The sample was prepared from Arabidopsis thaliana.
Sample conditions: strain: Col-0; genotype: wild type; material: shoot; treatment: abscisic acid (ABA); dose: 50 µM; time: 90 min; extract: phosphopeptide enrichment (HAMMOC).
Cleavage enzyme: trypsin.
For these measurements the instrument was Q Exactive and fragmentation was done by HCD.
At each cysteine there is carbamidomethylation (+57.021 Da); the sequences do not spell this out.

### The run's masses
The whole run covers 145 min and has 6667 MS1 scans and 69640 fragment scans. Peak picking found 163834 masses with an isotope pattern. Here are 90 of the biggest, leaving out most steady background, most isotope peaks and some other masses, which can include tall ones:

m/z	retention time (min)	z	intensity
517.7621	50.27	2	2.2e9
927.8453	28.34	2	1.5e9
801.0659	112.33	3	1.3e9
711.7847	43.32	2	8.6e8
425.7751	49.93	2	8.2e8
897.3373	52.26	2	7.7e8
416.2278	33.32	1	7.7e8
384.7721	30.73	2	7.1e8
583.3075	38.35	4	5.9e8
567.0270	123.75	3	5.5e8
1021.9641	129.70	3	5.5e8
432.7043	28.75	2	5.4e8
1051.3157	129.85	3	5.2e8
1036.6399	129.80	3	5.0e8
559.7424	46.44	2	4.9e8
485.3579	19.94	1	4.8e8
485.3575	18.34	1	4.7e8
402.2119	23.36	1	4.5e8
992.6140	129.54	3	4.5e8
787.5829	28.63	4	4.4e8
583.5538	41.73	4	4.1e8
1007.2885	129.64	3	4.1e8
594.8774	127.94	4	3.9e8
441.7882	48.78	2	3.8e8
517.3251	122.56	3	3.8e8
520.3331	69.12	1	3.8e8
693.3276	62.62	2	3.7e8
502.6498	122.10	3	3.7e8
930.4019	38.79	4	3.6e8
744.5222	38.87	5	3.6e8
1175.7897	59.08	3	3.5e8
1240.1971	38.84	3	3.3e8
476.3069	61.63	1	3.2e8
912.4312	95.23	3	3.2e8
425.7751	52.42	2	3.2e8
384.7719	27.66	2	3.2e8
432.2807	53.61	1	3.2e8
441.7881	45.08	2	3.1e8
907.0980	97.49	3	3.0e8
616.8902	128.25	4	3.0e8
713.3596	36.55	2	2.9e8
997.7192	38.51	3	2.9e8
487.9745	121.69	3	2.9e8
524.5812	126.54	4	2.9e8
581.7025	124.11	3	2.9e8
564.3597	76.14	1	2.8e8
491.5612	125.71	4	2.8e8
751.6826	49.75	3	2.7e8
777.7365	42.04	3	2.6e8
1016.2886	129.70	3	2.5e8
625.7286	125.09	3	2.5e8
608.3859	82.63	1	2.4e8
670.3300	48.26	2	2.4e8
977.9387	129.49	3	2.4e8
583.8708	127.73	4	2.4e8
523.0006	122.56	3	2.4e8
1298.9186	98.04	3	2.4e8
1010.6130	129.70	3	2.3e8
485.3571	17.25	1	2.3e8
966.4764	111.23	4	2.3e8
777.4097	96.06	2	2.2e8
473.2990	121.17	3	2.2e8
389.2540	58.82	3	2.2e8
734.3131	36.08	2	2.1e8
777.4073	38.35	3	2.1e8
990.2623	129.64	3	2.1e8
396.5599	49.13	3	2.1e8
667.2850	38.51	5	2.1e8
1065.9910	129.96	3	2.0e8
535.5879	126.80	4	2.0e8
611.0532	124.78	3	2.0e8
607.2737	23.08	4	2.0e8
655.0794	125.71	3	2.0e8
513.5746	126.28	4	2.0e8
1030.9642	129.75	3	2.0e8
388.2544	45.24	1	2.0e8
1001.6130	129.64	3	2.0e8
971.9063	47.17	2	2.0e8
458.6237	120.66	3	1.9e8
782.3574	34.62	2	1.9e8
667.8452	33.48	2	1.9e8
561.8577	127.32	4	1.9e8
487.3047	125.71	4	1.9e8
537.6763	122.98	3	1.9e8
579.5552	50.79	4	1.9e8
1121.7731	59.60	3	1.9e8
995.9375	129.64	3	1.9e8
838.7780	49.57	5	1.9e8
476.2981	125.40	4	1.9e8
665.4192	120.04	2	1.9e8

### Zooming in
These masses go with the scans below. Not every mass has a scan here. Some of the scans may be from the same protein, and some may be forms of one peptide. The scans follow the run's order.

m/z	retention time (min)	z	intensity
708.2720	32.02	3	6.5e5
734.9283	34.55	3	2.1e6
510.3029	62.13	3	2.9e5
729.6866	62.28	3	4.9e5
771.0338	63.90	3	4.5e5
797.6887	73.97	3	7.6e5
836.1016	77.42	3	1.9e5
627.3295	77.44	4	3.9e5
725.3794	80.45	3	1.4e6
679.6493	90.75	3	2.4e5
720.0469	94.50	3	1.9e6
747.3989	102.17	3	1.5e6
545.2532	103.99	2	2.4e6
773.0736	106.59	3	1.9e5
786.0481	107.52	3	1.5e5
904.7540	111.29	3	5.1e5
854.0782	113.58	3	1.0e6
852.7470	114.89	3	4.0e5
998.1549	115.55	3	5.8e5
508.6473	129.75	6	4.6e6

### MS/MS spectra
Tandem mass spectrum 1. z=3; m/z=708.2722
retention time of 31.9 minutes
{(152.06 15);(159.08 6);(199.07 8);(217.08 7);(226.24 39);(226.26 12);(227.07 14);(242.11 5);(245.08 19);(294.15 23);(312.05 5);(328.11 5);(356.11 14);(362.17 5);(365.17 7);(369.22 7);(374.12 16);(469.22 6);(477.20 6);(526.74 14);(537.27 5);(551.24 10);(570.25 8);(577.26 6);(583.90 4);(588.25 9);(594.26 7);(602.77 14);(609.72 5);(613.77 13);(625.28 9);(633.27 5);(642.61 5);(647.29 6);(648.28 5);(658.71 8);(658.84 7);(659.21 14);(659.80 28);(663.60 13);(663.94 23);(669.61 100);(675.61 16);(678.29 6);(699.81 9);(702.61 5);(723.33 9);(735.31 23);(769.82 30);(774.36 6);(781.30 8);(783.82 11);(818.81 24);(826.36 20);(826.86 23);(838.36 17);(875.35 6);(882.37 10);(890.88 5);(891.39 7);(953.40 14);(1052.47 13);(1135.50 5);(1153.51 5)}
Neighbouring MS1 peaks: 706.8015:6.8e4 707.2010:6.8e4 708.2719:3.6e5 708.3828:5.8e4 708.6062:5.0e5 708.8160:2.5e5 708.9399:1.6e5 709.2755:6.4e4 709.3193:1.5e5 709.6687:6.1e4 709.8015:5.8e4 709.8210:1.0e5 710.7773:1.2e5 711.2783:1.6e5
Ion assignments: y2 +M(+15.99)K (294.15) | y4 +KD (537.27) | y6 +AD (723.33) | y6^2 (362.17) | y7 +D (838.36) | y8^2 +V (469.22) | y9 +D (1052.47) | y9^2 (526.74) | y10^2 +S (570.25) | y11^2 +S (613.77) | y12^2 +E (678.29) | y14^2 +GG (735.31) | y15^2 +S(+79.97) (818.81) | y16^2 +L (875.35) | y16^3 (583.90) | b2 +ED (245.08) | b3 +E (374.12) | y7-CH4SO (774.36) | y15-H3PO4^2 (769.82) | y16-H3PO4^2 (826.36) | y17-H3PO4^2 (890.88) | b2-H2O (227.07) | b3-H2O (356.11) | a2 (217.08) | p-H3PO4^3 (675.61) | p-NH3^3 (702.61) | y16-H3PO4^2 13C (826.86) | y17-H3PO4^2 13C (891.39)
First choice: EDELS(+79.97)GGESSDVDADKDM(+15.99)K
Conf.: 0.98
Alternatives: none found
Protein: Pre-mRNA-splicing factor 18 (AT9943_LOCUS193, A0A7G2DN75)

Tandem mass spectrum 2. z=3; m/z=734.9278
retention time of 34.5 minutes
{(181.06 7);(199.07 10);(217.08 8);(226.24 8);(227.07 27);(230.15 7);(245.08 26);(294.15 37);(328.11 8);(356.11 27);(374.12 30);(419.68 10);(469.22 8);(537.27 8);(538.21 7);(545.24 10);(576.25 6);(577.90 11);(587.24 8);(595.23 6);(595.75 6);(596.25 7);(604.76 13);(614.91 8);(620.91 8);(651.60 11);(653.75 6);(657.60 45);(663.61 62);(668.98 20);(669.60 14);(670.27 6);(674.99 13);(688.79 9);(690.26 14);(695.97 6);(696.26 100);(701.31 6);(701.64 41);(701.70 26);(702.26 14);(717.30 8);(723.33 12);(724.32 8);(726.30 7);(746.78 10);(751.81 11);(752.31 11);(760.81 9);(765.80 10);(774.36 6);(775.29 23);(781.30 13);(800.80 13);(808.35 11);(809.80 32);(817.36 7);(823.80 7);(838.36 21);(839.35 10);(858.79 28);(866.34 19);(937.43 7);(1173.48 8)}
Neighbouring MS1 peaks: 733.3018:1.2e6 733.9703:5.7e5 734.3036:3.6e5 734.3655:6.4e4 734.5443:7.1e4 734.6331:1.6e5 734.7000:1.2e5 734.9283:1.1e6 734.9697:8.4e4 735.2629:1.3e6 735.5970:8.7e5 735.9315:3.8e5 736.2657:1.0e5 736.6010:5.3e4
Relative to scan 1, this peptide measures about 79.97 Da heavier. Recurring here: scan 1's b2, b3, y2, y4, y6, y7 and y8^2. Moved by the same mass, divided by the ion's charge: that scan's y11^2 to 653.75, y14^2 to 775.29, y15^2 to 858.79.
Ion assignments: y2 +M(+15.99)K (294.15) | y4 +KD (537.27) | y6 +AD (723.33) | y7 +D (838.36) | y7^2 (419.68) | y8 +V (937.43) | y8^2 (469.22) | y11^2 +S(+79.97)SD (653.75) | y13^2 +GE (746.78) | y14^2 +G (775.29) | y15^2 +S(+79.97) (858.79) | b2 +ED (245.08) | b3 +E (374.12) | y2-CH4SO (230.15) | y7-CH4SO (774.36) | y11-H3PO4^2 (604.76) | y14-H3PO4^2 (726.30) | y15-H3PO4^2 (809.80) | y16-H3PO4^2 (866.34) | b2-H2O (227.07) | b3-H2O (356.11) | b7-H3PO4 (670.27) | a2 (217.08)
First choice: EDELS(+79.97)GGES(+79.97)SDVDADKDM(+15.99)K
Conf.: 0.60
Alternatives: EDELS(+79.97)GGESS(+79.97)DVDADKDM(+15.99)K (0.40)
The site of the modification is ambiguous.
Protein: Pre-mRNA-splicing factor 18 (AT9943_LOCUS193, A0A7G2DN75)

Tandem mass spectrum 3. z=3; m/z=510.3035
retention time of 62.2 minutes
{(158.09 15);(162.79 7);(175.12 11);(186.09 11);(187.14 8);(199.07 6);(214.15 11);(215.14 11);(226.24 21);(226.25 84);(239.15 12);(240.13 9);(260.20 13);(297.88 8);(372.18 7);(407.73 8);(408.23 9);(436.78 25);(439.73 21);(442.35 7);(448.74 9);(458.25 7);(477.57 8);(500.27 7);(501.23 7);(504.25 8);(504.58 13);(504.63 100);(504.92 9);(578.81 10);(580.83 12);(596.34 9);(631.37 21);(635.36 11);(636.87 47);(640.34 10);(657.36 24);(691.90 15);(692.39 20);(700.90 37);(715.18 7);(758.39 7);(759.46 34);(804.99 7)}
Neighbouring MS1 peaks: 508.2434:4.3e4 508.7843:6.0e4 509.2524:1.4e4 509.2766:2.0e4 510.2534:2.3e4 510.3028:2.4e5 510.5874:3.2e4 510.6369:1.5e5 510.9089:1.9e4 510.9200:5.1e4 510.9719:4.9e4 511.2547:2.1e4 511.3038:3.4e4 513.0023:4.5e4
Ion assignments: y2 +LK (260.20) | y3^2 +L (187.14) | y5 +EE (631.37) | y6 +K (759.46) | y7^2 +L (436.78) | y11^2 (636.87) | y12^2 +Q (700.90) | b6 (657.36) | b10^2 (578.81) | b11^2 +L (635.36) | b12^2 +L (691.90) | y12-NH3^2 (692.39) | b2-H2O (239.15) | b2-NH3 (240.13) | b6-NH3 (640.34) | p-NH3^3 (504.63) | internal EEL (372.18) | internal ELKE (500.27)
First choice: KQLASELKEELLK
Conf.: 0.99
Alternatives: none found
Protein: Puromycin-sensitive aminopeptidase (MPA1, Q8H0S9)

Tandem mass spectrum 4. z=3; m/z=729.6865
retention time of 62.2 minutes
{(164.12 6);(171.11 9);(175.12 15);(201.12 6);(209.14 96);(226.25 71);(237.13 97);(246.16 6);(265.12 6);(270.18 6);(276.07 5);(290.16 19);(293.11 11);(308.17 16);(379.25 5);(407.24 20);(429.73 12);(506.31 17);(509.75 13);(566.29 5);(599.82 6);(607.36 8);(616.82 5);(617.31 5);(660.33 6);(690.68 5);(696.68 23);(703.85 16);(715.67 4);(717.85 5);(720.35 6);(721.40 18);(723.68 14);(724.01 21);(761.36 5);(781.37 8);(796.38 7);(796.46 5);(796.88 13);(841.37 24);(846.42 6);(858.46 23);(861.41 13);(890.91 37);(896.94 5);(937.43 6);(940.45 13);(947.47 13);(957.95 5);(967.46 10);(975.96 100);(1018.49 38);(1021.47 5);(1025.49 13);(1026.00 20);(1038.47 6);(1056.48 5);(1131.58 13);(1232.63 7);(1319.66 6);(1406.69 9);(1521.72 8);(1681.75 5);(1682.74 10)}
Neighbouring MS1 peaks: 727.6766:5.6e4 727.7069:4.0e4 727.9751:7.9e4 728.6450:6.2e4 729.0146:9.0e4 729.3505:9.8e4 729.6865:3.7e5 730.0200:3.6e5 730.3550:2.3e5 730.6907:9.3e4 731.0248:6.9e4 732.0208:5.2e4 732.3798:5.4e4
Ion assignments: y1 +R (175.12) | y2 +A (246.16) | y5 +TFL (607.36) | y6 +N (721.40) | y7 +H (858.46) | y7^2 (429.73) | y8 +C (1018.49) | y8^2 (509.75) | y9 +I (1131.58) | y9^2 (566.29) | y10 +T (1232.63) | y10^2 (616.82) | y11 +S (1319.66) | y11^2 (660.33) | y12 +S (1406.69) | y12^2 (703.85) | y13 +D (1521.72) | y13^2 (761.36) | y15^2 +VC (890.91) | y16^2 +V (940.45) | y17^2 +A (975.96) | y18^2 +V (1025.49) | b2 +HV (237.13) | b3 +A (308.17) | b4 +V (407.24) | b5 +V (506.31) | b7 +CD (781.37) | b10 +SST (1056.48) | b15 (1681.75) | b15^2 (841.37) | y17-NH3^2 (967.46) | b3-H2O (290.16) | b9-H2O (937.43) | b10-H2O (1038.47) | a2 (209.14) | a4 (379.25) | p-H2O^3 (723.68) | p-NH3^3 (724.01) | internal VA (171.11) | internal VAV (270.18) | internal CD (276.07) | y18^2 13C (1026.00) | b15 13C (1682.74)
First choice: HVAVVCDSSTICHNTFLAR
Conf.: 0.99
Alternatives: none found
Protein: Helicase ATP-binding domain-containing protein (AXX17_At5g33380, A0A178UJD5)

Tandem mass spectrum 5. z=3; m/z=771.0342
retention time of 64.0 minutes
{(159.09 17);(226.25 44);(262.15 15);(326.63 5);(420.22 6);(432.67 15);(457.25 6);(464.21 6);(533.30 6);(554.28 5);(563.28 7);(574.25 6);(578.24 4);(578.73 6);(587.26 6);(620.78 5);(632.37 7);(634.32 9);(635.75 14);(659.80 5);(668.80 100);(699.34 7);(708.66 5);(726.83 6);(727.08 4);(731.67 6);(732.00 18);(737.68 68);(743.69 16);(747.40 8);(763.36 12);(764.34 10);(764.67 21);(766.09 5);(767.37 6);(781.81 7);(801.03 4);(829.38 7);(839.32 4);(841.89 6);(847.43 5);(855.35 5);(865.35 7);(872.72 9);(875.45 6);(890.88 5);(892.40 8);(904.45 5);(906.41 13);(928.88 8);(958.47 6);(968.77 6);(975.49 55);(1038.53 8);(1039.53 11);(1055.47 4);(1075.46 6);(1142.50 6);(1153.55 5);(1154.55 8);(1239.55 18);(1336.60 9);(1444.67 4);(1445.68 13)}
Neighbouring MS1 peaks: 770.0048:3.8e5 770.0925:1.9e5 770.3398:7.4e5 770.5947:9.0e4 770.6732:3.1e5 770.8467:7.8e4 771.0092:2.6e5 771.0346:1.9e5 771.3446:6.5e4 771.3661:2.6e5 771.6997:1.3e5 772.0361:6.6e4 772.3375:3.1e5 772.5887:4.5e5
Ion assignments: y2 +SR (262.15) | y4 +SD (464.21) | y5 +V (563.28) | y6 +A (634.32) | y7 +E (763.36) | y8 +E (892.40) | y9 +Y (1055.47) | y10 +S (1142.50) | y11 +P (1239.55) | y12 +P (1336.60) | y12^2 (668.80) | b7 (847.43) | b8 +G (904.45) | b9 +A (975.49) | y12-H2O^2 (659.80) | b9-NH3 (958.47) | internal PPSYE (574.25)
First choice: KFSEQNIGAPPSYEEAVSDSR
Conf.: 0.99
Alternatives: none found
Protein: Clathrin interactor EPSIN 2 (EPSIN2, Q67YI9)

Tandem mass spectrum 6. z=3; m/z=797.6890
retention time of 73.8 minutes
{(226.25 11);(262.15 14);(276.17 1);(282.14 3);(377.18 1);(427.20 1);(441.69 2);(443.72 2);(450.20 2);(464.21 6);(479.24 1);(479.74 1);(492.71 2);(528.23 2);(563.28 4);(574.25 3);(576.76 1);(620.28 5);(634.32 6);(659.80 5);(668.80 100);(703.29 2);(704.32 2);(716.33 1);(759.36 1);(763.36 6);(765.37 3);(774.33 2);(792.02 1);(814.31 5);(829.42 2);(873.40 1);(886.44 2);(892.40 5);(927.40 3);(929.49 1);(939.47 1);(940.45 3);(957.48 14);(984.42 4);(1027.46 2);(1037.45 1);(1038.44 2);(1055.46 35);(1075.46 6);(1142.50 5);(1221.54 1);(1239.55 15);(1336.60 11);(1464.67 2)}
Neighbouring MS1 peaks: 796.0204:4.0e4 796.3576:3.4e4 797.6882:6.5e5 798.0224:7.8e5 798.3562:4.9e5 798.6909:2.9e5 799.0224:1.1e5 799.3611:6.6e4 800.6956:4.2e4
Compared with scan 5, the neutral mass is about 79.96 Da heavier. Shared peaks include scan 5's y2, y4, y5, y6, y7, y8, y10 and y11. Moved by the same mass: scan 5's b7 to 927.40, b8 to 984.42, b9 to 1055.46.
Ion assignments: y2 +SR (262.15) | y3 +D (377.18) | y4 +S (464.21) | y5 +V (563.28) | y5^2 (282.14) | y6 +A (634.32) | y7 +E (763.36) | y8 +E (892.40) | y10 +SY (1142.50) | y11 +P (1239.55) | y11^2 (620.28) | y13^2 +AP (704.32) | y14 +G (1464.67) | b2 +KF (276.17) | b6 (814.31) | b7 +I (927.40) | b8 +G (984.42) | b8^2 (492.71) | b9 +A (1055.46) | b9^2 (528.23) | b10^2 +P (576.76) | b12 +PS (1336.60) | b12^2 (668.80) | y11-H2O (1221.54) | b6-H3PO4 (716.33) | b7-H3PO4 (829.42) | b8-H3PO4 (886.44) | b8-H3PO4^2 (443.72) | b9-H3PO4 (957.48) | b9-H2O (1037.45) | b9-NH3 (1038.44) | b9-H3PO4^2 (479.24) | b12-H2O^2 (659.80) | a9 (1027.46) | internal PPSYE (574.25) | internal PPSYEE (703.29) | b9-H3PO4^2 13C (479.74)
First choice: KFS(+79.97)EQNIGAPPSYEEAVSDSR
Conf.: 0.99
Alternatives: none found
Protein: Clathrin interactor EPSIN 2 (EPSIN2, Q67YI9)

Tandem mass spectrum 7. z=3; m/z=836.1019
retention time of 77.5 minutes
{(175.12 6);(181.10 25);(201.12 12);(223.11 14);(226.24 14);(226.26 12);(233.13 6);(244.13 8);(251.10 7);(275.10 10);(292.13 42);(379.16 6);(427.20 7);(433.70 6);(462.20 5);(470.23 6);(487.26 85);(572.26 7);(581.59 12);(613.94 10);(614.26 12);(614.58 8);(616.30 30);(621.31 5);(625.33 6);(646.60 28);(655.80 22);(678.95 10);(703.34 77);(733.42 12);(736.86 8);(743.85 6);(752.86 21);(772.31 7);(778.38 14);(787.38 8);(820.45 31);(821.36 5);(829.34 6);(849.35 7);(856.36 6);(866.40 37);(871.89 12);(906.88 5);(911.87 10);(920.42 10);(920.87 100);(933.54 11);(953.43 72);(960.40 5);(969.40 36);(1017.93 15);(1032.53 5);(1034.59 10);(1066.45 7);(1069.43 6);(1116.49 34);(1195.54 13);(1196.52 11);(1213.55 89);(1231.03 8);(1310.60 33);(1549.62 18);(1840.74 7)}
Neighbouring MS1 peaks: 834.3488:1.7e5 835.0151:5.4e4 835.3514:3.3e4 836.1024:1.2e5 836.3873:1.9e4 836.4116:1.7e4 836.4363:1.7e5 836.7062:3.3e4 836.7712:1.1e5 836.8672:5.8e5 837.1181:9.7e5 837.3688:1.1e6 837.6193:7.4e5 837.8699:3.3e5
Ion assignments: y1 +R (175.12) | y7 (733.42) | y8 +S (820.45) | y9 +I (933.54) | y10 +T (1034.59) | y20^2 (1032.53) | b14^2 (736.86) | b15^2 +T (787.38) | b15-H2O^2 (778.38) | a2 (201.12)
First choice: DITLSSVHHDGT(-18.01)VQTISGSSTILR
Conf.: 0.10
Alternatives: DITLS(-18.01)SVHHDGTVQTISGSSTILR (0.10); DITLSS(-18.01)VHHDGTVQTISGSSTILR (0.10); DITLSSVHHD(-18.01)GTVQTISGSSTILR (0.05)
The site of the modification is ambiguous.
Protein: Puromycin-sensitive aminopeptidase (MPA1, Q8H0S9), if the peptide is right

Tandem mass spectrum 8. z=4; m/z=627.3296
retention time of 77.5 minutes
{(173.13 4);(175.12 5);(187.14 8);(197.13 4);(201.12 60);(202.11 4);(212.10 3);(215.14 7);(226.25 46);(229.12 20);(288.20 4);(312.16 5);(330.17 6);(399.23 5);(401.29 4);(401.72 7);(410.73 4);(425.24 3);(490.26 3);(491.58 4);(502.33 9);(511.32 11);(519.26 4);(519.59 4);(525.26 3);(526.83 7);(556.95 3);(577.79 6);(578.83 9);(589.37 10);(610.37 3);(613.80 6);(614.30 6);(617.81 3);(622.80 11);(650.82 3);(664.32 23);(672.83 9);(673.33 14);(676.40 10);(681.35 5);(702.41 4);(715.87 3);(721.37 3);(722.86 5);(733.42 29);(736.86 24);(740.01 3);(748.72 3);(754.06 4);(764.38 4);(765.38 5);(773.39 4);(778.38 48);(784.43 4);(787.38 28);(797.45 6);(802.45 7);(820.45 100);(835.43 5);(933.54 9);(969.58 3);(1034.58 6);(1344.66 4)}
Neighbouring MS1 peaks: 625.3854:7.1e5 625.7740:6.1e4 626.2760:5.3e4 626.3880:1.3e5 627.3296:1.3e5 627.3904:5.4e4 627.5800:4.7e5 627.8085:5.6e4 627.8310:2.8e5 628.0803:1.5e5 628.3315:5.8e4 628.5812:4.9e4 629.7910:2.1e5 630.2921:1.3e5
Ion assignments: y1 +R (175.12) | y2 +L (288.20) | y3 +I (401.29) | y4 +T (502.33) | y6 +SS (676.40) | y7 +G (733.42) | y8 +S (820.45) | y8^2 (410.73) | y9 +I (933.54) | y10 +T (1034.58) | b2 +DI (229.12) | b3 +T (330.17) | b8 (835.43) | b13 (1344.66) | b13^2 (672.83) | b14^2 +Q (736.86) | b14^3 (491.58) | b15^2 +T (787.38) | b15^3 (525.26) | y8-H2O (802.45) | y8-H2O^2 (401.72) | b3-H2O (312.16) | b4-H2O (425.24) | b15-H2O^2 (778.38) | a2 (201.12) | internal IT-CO (187.14) | internal IT-H2O (197.13) | internal IT (215.14) | b13^2 13C (673.33)
First choice: DITLS(-18.01)SVHHDGTVQTISGSSTILR
Conf.: 0.35
Alternatives: DITLSS(-18.01)VHHDGTVQTISGSSTILR (0.35); DITLSSVHHDGT(-18.01)VQTISGSSTILR (0.10); DITLSSVHHD(-18.01)GTVQTISGSSTILR (0.05)
The site of the modification is ambiguous.
Protein: Puromycin-sensitive aminopeptidase (MPA1, Q8H0S9)

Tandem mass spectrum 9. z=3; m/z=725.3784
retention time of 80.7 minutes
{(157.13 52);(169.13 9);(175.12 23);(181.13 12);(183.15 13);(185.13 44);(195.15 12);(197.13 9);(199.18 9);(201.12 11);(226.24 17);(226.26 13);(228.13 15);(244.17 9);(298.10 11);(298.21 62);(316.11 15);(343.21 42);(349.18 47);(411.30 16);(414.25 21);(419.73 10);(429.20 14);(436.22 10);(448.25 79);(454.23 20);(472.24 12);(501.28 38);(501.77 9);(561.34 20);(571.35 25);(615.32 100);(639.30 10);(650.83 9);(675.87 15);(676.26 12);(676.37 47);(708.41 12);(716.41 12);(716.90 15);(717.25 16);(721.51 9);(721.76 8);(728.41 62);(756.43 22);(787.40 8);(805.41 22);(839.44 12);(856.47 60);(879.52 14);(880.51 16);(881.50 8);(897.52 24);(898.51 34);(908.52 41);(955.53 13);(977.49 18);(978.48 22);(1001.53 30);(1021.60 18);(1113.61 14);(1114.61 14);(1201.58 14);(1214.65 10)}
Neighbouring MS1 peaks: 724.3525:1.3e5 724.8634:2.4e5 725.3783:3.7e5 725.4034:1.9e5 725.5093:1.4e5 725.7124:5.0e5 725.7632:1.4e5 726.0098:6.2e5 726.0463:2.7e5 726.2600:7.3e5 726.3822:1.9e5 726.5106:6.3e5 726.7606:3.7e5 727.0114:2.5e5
Ion assignments: y1 +R (175.12) | y3 +PA (343.21) | y4 +A (414.25) | y5 +S (501.28) | y6 +N (615.32) | y7 +I (728.41) | y8 +Q (856.47) | y9 +V (955.53) | y11 +GT (1113.61) | y12 +T (1214.65) | b2 +AI (185.13) | b3 +L (298.21) | b4 +I (411.30) | y8-NH3 (839.44) | y8-H2O^2 (419.73) | b12-H2O (1201.58) | a2 (157.13) | internal IS (201.12) | internal VQ (228.13) | y11 13C (1114.61)
First choice: AILISDAM(+15.99)ETGTVQINSAPAR
Conf.: 0.99
Alternatives: none found
Protein: NADP-dependent glyceraldehyde-3-phosphate dehydrogenase (ALDH11A3, Q1WIQ6)

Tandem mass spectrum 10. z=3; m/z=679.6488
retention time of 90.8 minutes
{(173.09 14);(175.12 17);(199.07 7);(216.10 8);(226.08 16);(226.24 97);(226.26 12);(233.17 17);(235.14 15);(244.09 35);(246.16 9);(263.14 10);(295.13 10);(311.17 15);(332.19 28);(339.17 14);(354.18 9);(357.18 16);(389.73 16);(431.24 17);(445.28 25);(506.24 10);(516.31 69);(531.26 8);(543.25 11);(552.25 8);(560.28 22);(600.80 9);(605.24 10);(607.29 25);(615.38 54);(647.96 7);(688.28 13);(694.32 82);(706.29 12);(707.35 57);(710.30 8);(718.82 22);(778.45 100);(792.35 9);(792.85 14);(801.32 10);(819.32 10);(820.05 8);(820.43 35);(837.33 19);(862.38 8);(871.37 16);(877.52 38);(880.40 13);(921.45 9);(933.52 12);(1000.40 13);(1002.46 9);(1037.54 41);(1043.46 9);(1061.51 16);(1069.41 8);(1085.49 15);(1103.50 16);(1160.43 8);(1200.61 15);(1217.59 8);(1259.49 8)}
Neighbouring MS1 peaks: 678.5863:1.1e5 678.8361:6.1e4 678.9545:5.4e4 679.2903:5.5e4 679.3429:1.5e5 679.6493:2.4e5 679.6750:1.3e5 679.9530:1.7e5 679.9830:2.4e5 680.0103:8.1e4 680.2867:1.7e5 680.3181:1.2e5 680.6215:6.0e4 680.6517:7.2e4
Ion assignments: y3 +GQK (332.19) | y4 +I (445.28) | y5 +A (516.31) | y6 +V (615.38) | y7 +Y (778.45) | y7^2 (389.73) | y8 +V (877.52) | y9 +C (1037.54) | y10 +Y (1200.61) | y10^2 (600.80) | b2 +AT (173.09) | b6 (605.24) | b7 +T (706.29) | b8 +M (837.33) | b9 +Y (1000.40) | b10 +C (1160.43) | b11 +V (1259.49) | y15-H2O^2 (880.40) | b7-H2O (688.28) | b8-H2O (819.32)
First choice: ATSESETMYCVYVAIGQK
Conf.: 0.99
Alternatives: none found
Protein: ATP synthase subunit alpha, mitochondrial (ATPA, P92549)

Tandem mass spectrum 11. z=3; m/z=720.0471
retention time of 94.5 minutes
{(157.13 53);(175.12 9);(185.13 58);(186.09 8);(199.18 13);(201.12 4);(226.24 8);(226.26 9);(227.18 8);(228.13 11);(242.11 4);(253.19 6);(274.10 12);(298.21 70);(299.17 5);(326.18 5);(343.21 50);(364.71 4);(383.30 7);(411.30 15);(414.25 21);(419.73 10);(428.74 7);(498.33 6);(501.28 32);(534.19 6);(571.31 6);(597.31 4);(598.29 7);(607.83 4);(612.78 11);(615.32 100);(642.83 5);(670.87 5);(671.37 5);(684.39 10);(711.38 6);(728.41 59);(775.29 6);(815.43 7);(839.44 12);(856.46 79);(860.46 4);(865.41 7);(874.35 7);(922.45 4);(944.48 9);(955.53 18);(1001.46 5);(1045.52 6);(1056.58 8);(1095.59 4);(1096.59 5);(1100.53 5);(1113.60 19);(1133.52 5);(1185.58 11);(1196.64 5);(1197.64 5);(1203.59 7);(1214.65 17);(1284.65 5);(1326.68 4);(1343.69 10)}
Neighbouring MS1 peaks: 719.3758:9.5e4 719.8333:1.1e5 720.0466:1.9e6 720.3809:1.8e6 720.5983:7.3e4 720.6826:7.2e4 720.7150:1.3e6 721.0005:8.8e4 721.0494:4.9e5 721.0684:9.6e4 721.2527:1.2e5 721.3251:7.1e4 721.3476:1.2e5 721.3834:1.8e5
Relative to scan 9, this peptide measures about 15.99 Da lighter. Recurring here: scan 9's y4, y5, y6, y7, y8, y9, y11 and y12.
Ion assignments: y1 +R (175.12) | y3 +PA (343.21) | y4 +A (414.25) | y5 +S (501.28) | y6 +N (615.32) | y7 +I (728.41) | y7^2 (364.71) | y8 +Q (856.46) | y8^2 (428.74) | y9 +V (955.53) | y10 +T (1056.58) | y11 +G (1113.60) | y12 +T (1214.65) | y12^2 (607.83) | y13 +E (1343.69) | b2 +AI (185.13) | b3 +L (298.21) | b4 +I (411.30) | b5 +S (498.33) | b7 +DA (684.39) | b8 +M (815.43) | b9 +E (944.48) | b10 +T (1045.52) | b12 +GT (1203.59) | y3-NH3 (326.18) | y6-H2O (597.31) | y6-NH3 (598.29) | y7-NH3 (711.38) | y8-NH3 (839.44) | y8-H2O^2 (419.73) | y11-H2O (1095.59) | y12-H2O (1196.64) | y17-H2O^2 (865.41) | y18-NH3^2 (922.45) | b12-H2O (1185.58) | b13-H2O (1284.65) | a2 (157.13) | a4 (383.30) | internal IL-CO (199.18) | internal IS (201.12) | internal IL (227.18) | internal VQ (228.13) | internal SDA (274.10) | y11-H2O 13C (1096.59) | y12-H2O 13C (1197.64)
First choice: AILISDAMETGTVQINSAPAR
Conf.: 0.99
Alternatives: none found
Protein: NADP-dependent glyceraldehyde-3-phosphate dehydrogenase (ALDH11A3, Q1WIQ6)

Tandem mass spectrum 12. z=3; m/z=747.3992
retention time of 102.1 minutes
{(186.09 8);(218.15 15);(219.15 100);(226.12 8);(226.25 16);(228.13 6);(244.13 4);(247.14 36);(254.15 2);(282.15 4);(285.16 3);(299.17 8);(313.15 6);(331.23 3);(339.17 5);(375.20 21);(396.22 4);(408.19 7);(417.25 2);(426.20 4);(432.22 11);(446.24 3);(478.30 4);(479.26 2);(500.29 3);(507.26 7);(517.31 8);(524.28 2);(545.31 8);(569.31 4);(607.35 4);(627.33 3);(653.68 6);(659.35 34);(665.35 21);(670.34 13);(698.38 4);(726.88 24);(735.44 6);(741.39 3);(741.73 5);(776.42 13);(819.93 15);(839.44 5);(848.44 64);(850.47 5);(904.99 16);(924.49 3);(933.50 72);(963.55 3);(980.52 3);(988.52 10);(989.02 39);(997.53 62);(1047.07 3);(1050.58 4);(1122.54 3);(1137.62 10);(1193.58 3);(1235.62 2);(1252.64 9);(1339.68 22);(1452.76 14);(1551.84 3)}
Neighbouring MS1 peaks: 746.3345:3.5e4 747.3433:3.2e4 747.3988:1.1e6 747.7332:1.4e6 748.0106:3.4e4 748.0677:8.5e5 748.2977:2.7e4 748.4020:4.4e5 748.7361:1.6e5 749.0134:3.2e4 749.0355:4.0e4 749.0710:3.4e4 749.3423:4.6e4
Ion assignments: y2 +AK (218.15) | y3 +I (331.23) | y4 +F (478.30) | y5 +E (607.35) | y6 +K (735.44) | y7 +D (850.47) | y8 +L (963.55) | y9 +S (1050.58) | y10 +S (1137.62) | y10^2 (569.31) | y11 +D (1252.64) | y12 +S (1339.68) | y12^2 (670.34) | y13 +L (1452.76) | y13^2 (726.88) | y14 +V (1551.84) | y14^2 (776.42) | y15^2 +S (819.93) | y16^2 +G (848.44) | y17^2 +L (904.99) | y18^2 +G (933.50) | y19^2 +Q (997.53) | y19^3 (665.35) | y20^2 +V (1047.07) | y20^3 (698.38) | b2 +FV (247.14) | b3 +Q (375.20) | b4 +G (432.22) | b5 +L (545.31) | y11-NH3 (1235.62) | y16-H2O^2 (839.44) | y18-H2O^2 (924.49) | y19-H2O^2 (988.52) | y19-NH3^2 (989.02) | a2 (219.15) | a5 (517.31) | p-H2O^3 (741.39) | p-NH3^3 (741.73) | internal QG (186.09) | internal VQ (228.13) | internal DK (244.13) | internal VQG (285.16) | internal QGL (299.17)
First choice: FVQGLGSVLSDSSLDKEFIAK
Conf.: 0.99
Alternatives: none found
Protein: Puromycin-sensitive aminopeptidase (MPA1, Q8H0S9)

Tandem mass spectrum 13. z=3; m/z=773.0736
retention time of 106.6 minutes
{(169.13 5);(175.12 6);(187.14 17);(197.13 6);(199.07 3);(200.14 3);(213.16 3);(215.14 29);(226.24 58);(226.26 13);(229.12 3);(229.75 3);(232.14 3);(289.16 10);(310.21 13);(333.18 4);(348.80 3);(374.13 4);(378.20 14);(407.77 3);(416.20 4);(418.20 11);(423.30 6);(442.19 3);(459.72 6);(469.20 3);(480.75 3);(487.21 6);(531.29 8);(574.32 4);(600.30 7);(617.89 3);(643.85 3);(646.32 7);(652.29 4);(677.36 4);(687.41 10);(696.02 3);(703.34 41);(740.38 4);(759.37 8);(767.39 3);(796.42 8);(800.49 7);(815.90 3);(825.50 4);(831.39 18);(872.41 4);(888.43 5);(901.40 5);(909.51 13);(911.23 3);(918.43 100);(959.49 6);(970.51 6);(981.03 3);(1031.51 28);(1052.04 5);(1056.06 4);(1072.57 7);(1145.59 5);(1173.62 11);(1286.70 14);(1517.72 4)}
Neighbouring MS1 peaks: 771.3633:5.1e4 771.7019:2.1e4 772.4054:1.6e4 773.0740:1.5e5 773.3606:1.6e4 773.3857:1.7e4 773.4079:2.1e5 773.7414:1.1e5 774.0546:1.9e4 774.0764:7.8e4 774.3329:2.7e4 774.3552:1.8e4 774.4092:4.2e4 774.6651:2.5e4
Ion assignments: y1 +R (175.12) | y2 +G (232.14) | y3 +G (289.16) | y4 +E (418.20) | y5 +I (531.29) | y6 +D (646.32) | y7 +G (703.34) | y8 +Q (831.39) | y8^2 (416.20) | y9 +S (918.43) | y9^2 (459.72) | y10 +I (1031.51) | y15 (1517.72) | y15^2 (759.37) | y16^2 +L (815.90) | y19^2 +PVL (970.51) | y20^2 +Y (1052.04) | b2 +TL (215.14) | b3 +Y (378.20) | b5 +PV (574.32) | b6 +L (687.41) | b7 +L (800.49) | b11 (1173.62) | b12 +L (1286.70) | y9-NH3 (901.40) | b2-H2O (197.13) | a2 (187.14) | p-NH3^3 (767.39) | internal VL (213.16) | internal DI (229.12) | internal PVL (310.21) | internal SN(+0.98)GN (374.13) | internal PVLL (423.30)
First choice: TLYPVLLSN(+0.98)GNLISQGDIEGGR
Conf.: 0.80
Alternatives: TLYPVLLSNGN(+0.98)LISQGDIEGGR (0.10)
The site of the modification is ambiguous.
Protein: Puromycin-sensitive aminopeptidase (MPA1, Q8H0S9)

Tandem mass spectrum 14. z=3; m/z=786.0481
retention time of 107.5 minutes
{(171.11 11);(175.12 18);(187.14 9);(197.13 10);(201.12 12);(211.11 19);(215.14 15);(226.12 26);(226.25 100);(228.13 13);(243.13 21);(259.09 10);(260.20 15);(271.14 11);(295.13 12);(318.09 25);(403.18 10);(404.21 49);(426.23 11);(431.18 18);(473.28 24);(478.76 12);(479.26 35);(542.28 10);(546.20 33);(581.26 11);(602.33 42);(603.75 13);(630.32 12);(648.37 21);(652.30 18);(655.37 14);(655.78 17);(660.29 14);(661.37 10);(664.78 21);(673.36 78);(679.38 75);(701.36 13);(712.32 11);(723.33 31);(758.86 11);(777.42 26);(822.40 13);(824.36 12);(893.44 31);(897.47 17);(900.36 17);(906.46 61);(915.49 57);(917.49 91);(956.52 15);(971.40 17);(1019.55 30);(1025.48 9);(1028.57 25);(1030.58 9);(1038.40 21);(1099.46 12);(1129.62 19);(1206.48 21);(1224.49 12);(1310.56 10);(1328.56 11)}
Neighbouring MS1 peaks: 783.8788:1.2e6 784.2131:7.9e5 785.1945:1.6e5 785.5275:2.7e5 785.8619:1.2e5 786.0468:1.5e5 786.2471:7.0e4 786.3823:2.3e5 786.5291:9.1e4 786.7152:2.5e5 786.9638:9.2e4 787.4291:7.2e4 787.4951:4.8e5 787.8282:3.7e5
Ion assignments: y2 +IK (260.20) | y3^2 +I (187.14) | y6 +AM(+15.99)G (648.37) | y7 +E (777.42) | y8 +E (906.46) | y9 +L (1019.55) | b2 +LT (215.14) | b9 (1038.40) | b11 +VS (1224.49) | b2-H2O (197.13) | b11-H2O (1206.48)
First choice: LTEEM(+15.99)DSTDVSLLEEAM(+15.99)GIIK
Conf.: 0.90
Alternatives: none found
Protein: Peptide chain release factor PrfB1, chloroplastic (PRFB1, Q9LVY0)

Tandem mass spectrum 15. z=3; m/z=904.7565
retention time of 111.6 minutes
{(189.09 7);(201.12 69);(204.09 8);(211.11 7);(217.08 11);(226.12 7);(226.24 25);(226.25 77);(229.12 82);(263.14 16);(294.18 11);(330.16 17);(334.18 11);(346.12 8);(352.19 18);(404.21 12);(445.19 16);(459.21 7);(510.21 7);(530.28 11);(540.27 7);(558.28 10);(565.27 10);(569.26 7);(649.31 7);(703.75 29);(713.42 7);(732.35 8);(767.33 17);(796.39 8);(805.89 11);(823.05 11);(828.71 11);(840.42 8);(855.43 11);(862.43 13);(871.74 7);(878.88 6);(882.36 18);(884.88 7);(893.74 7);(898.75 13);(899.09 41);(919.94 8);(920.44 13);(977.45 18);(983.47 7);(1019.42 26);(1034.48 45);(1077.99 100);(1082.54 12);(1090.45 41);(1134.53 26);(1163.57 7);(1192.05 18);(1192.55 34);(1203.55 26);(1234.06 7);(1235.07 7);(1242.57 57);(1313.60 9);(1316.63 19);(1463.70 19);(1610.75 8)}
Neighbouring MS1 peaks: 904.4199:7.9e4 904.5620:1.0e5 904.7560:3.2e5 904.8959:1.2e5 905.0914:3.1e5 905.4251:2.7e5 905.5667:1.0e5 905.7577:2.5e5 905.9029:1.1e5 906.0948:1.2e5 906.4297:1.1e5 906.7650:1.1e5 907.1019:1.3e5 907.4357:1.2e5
Ion assignments: y4 (565.27) | y6 +SD (767.33) | y7 +D (882.36) | y8 +H (1019.42) | y8^2 (510.21) | y9 +A (1090.45) | y10 +L (1203.55) | y11 +L (1316.63) | y12 +F (1463.70) | y12^2 (732.35) | y13 +F (1610.75) | y13^2 (805.89) | y14^2 +L (862.43) | y15^2 +D (919.94) | y16^2 +D (977.45) | y17^2 +N (1034.48) | y18^2 +S (1077.99) | y19^2 +L (1134.53) | y20^2 +D (1192.05) | y21^2 +T (1242.57) | y21^3 (828.71) | b2 +VE (229.12) | b3 +T (330.16) | b4 +D (445.19) | b5 +L (558.28) | y21-NH3^2 (1234.06) | b2-H2O (211.11) | b5-H2O (540.27) | a2 (201.12) | a5 (530.28) | p-H2O^3 (898.75) | p-NH3^3 (899.09) | internal TD-CO (189.09) | internal TD (217.08) | internal ETD (346.12) | internal ETDL (459.21) | y15^2 13C (920.44) | y20^2 13C (1192.55)
First choice: VETDLSNDDLFFLLAHDSDEFNR
Conf.: 0.99
Alternatives: none found
Protein: Puromycin-sensitive aminopeptidase (MPA1, Q8H0S9)

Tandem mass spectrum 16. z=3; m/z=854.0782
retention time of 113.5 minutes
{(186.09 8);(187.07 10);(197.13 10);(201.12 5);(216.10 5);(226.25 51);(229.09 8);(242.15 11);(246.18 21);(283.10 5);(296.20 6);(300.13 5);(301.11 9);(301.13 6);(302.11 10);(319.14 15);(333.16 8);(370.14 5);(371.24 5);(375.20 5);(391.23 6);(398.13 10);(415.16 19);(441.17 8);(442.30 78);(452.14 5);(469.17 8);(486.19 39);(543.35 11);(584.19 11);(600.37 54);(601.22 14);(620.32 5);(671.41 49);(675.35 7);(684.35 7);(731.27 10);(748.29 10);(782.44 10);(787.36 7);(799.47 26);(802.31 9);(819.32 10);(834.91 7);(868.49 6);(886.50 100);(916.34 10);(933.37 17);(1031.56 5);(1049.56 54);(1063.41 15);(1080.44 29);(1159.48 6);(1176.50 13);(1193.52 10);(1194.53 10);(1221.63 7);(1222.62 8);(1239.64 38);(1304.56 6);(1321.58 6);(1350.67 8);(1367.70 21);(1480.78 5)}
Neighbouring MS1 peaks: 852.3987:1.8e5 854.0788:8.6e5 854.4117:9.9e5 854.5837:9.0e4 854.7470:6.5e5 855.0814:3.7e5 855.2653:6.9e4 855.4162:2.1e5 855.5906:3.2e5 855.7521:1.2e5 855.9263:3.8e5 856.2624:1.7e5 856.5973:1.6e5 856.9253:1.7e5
Ion assignments: y2 +VK (246.18) | y4 +PV (442.30) | y5 +T (543.35) | y6 +G (600.37) | y7 +A (671.41) | y8 +Q (799.47) | y9 +S (886.50) | y10 +Y (1049.56) | y11 +W(+3.99) (1239.64) | y11^2 (620.32) | y12 +Q (1367.70) | y12^2 (684.35) | y13 +L (1480.78) | b2 +DA (187.07) | b3 +N (301.11) | b4 +N (415.16) | b5 +A (486.19) | b6 +D (601.22) | b7 +F (748.29) | b9 +AN (933.37) | b10 +F (1080.44) | b11 +L (1193.52) | b12 +Q (1321.58) | y8-NH3 (782.44) | y8-H2O^2 (391.23) | y9-H2O (868.49) | y10-H2O (1031.56) | y11-H2O (1221.63) | y11-NH3 (1222.62) | y12-NH3 (1350.67) | y12-H2O^2 (675.35) | b3-H2O (283.10) | b4-NH3 (398.13) | b5-NH3 (469.17) | b6-NH3 (584.19) | b7-NH3 (731.27) | b8-NH3 (802.31) | b9-NH3 (916.34) | b10-NH3 (1063.41) | b11-NH3 (1176.50) | b12-NH3 (1304.56) | internal AN (186.09) | internal PV (197.13) | internal SQ (216.10) | internal NN (229.09) | internal LQ (242.15) | internal PVV (296.20) | internal ANN (300.13) | internal QW(+3.99) (319.14) | internal FAN (333.16) | internal NFL (375.20) | b11 13C (1194.53)
First choice: DANNADFANFLQW(+3.99)YSQAGTPVVK
Conf.: 0.90
Alternatives: none found
Protein: Puromycin-sensitive aminopeptidase (MPA1, Q8H0S9)

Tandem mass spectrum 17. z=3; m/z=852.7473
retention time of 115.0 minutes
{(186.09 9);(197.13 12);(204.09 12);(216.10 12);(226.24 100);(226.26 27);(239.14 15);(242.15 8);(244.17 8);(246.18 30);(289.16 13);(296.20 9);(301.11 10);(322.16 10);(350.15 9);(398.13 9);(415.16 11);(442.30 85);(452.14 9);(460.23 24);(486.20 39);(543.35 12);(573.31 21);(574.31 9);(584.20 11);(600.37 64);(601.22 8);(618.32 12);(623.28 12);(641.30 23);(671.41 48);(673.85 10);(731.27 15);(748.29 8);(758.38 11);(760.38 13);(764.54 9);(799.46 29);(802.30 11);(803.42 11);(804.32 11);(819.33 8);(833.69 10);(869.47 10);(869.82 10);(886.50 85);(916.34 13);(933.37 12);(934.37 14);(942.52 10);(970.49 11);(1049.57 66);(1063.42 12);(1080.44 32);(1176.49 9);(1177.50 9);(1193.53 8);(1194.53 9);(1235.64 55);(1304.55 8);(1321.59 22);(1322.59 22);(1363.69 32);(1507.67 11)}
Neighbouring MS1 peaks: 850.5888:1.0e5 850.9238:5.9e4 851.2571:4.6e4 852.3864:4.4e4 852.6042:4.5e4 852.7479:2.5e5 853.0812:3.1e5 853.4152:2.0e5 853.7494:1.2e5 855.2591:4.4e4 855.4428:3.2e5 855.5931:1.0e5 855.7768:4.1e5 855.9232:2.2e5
Relative to scan 16, this peptide measures about 3.99 Da lighter. Recurring here: that scan's y2, y4, y5, y6, y7, y8, y9 and y10. Shifted by that mass, divided by the ion's charge: scan 16's y11 to 1235.64, y11^2 to 618.32, y12 to 1363.69.
Ion assignments: y2 +VK (246.18) | y4 +PV (442.30) | y5 +T (543.35) | y6 +G (600.37) | y7 +A (671.41) | y8 +Q (799.46) | y9 +S (886.50) | y10 +Y (1049.57) | y11 +W (1235.64) | y11^2 (618.32) | y12 +Q (1363.69) | b3 +DAN (301.11) | b4 +N (415.16) | b5 +A (486.20) | b6 +D (601.22) | b7 +F (748.29) | b8 +A (819.33) | b9 +N (933.37) | b10 +F (1080.44) | b11 +L (1193.53) | b12 +Q (1321.59) | b13 +W (1507.67) | y9-NH3 (869.47) | y12-NH3^2 (673.85) | y14-H2O^2 (803.42) | b4-NH3 (398.13) | b6-NH3 (584.20) | b7-NH3 (731.27) | b8-NH3 (802.30) | b9-NH3 (916.34) | b10-NH3 (1063.42) | b11-NH3 (1176.49) | b12-NH3 (1304.55) | internal AN (186.09) | internal PV (197.13) | internal SQ (216.10) | internal LQ (242.15) | internal PVV (296.20) | internal WY-CO (322.16) | internal WY (350.15) | b9 13C (934.37) | b11-NH3 13C (1177.50) | b11 13C (1194.53) | b12 13C (1322.59)
First choice: DANNADFANFLQWYSQAGTPVVK
Conf.: 0.99
Alternatives: none found
Protein: Puromycin-sensitive aminopeptidase (MPA1, Q8H0S9)

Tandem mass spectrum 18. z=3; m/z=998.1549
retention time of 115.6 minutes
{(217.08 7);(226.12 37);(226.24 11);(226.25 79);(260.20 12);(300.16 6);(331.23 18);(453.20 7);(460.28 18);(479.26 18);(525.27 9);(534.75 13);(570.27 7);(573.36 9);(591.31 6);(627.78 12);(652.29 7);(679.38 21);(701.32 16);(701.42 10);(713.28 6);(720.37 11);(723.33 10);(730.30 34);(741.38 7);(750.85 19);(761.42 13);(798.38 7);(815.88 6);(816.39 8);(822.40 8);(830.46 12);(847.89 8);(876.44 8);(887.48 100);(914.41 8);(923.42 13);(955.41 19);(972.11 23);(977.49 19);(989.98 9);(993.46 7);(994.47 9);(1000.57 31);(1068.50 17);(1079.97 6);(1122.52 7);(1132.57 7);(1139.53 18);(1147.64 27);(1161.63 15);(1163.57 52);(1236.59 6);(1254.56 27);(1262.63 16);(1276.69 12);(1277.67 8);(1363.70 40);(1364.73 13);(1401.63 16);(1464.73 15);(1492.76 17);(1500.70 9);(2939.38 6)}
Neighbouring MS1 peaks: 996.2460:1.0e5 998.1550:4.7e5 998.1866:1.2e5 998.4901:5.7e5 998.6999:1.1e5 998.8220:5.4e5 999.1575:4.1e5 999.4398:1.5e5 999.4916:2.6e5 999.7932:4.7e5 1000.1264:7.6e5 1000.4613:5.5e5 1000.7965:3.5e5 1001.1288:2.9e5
Ion assignments: y2 +IK (260.20) | y3 +A (331.23) | y4 +E (460.28) | y5 +I (573.36) | y6 +Q (701.42) | y7 +E (830.46) | y8 +G (887.48) | y9 +L (1000.57) | y10 +F (1147.64) | y11 +E (1276.69) | y12 +S (1363.70) | y13 +E (1492.76) | b7 (730.30) | b9 +PQ (955.41) | b10 +L (1068.50) | b11 +A (1139.53) | b12 +D (1254.56) | b13 +F (1401.63) | b14 +V (1500.70) | b11-NH3 (1122.52) | internal SE (217.08) | internal PQ (226.12) | internal LAD (300.16) | internal PQLAD (525.27)
First choice: VASENNDPQLADFVESEFLGEQIEAIK
Conf.: 0.99
Alternatives: none found
Protein: Ferritin-1, chloroplastic (FER1, Q39101)

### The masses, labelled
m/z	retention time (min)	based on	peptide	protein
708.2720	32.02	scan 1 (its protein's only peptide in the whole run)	EDELS(+79.97)GGESSDVDADKDM(+15.99)K	Pre-mRNA-splicing factor 18 (A0A7G2DN75) (rests on one peptide)
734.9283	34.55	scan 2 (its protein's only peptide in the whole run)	EDELS(+79.97)GGES(+79.97)SDVDADKDM(+15.99)K (site uncertain)	Pre-mRNA-splicing factor 18 (A0A7G2DN75) (rests on one peptide)
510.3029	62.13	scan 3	KQLASELKEELLK	MPA1
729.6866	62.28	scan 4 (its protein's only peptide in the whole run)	HVAVVCDSSTICHNTFLAR	Helicase ATP-binding domain-containing protein (A0A178UJD5) (rests on one peptide)
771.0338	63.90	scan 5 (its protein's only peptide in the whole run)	KFSEQNIGAPPSYEEAVSDSR	EPSIN2 (rests on one peptide)
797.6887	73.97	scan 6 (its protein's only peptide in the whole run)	KFS(+79.97)EQNIGAPPSYEEAVSDSR	EPSIN2 (rests on one peptide)
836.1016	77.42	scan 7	DITLSSVHHDGT(-18.01)VQTISGSSTILR (only a guess)	MPA1, if the peptide is right
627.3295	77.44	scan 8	DITLS(-18.01)SVHHDGTVQTISGSSTILR (site uncertain)	MPA1
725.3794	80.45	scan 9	AILISDAM(+15.99)ETGTVQINSAPAR	ALDH11A3
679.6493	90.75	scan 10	ATSESETMYCVYVAIGQK	ATPA
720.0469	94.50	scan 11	AILISDAMETGTVQINSAPAR	ALDH11A3
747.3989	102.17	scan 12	FVQGLGSVLSDSSLDKEFIAK	MPA1
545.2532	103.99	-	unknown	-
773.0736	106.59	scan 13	TLYPVLLSN(+0.98)GNLISQGDIEGGR (site uncertain)	MPA1
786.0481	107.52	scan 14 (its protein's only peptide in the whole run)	LTEEM(+15.99)DSTDVSLLEEAM(+15.99)GIIK	PRFB1 (rests on one peptide)
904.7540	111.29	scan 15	VETDLSNDDLFFLLAHDSDEFNR	MPA1
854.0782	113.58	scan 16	DANNADFANFLQW(+3.99)YSQAGTPVVK	MPA1
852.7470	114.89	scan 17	DANNADFANFLQWYSQAGTPVVK	MPA1
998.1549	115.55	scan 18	VASENNDPQLADFVESEFLGEQIEAIK	FER1
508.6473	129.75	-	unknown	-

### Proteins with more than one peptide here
- Scans 3, 8, 12, 13, 15, 16 and 17: 6 peptides of Puromycin-sensitive aminopeptidase (MPA1, Q8H0S9). These scans cover residues 154-175, 431-453, 500-523, 554-576, 607-627 and 658-670 of its 883 residues. Scan 7 may belong here too.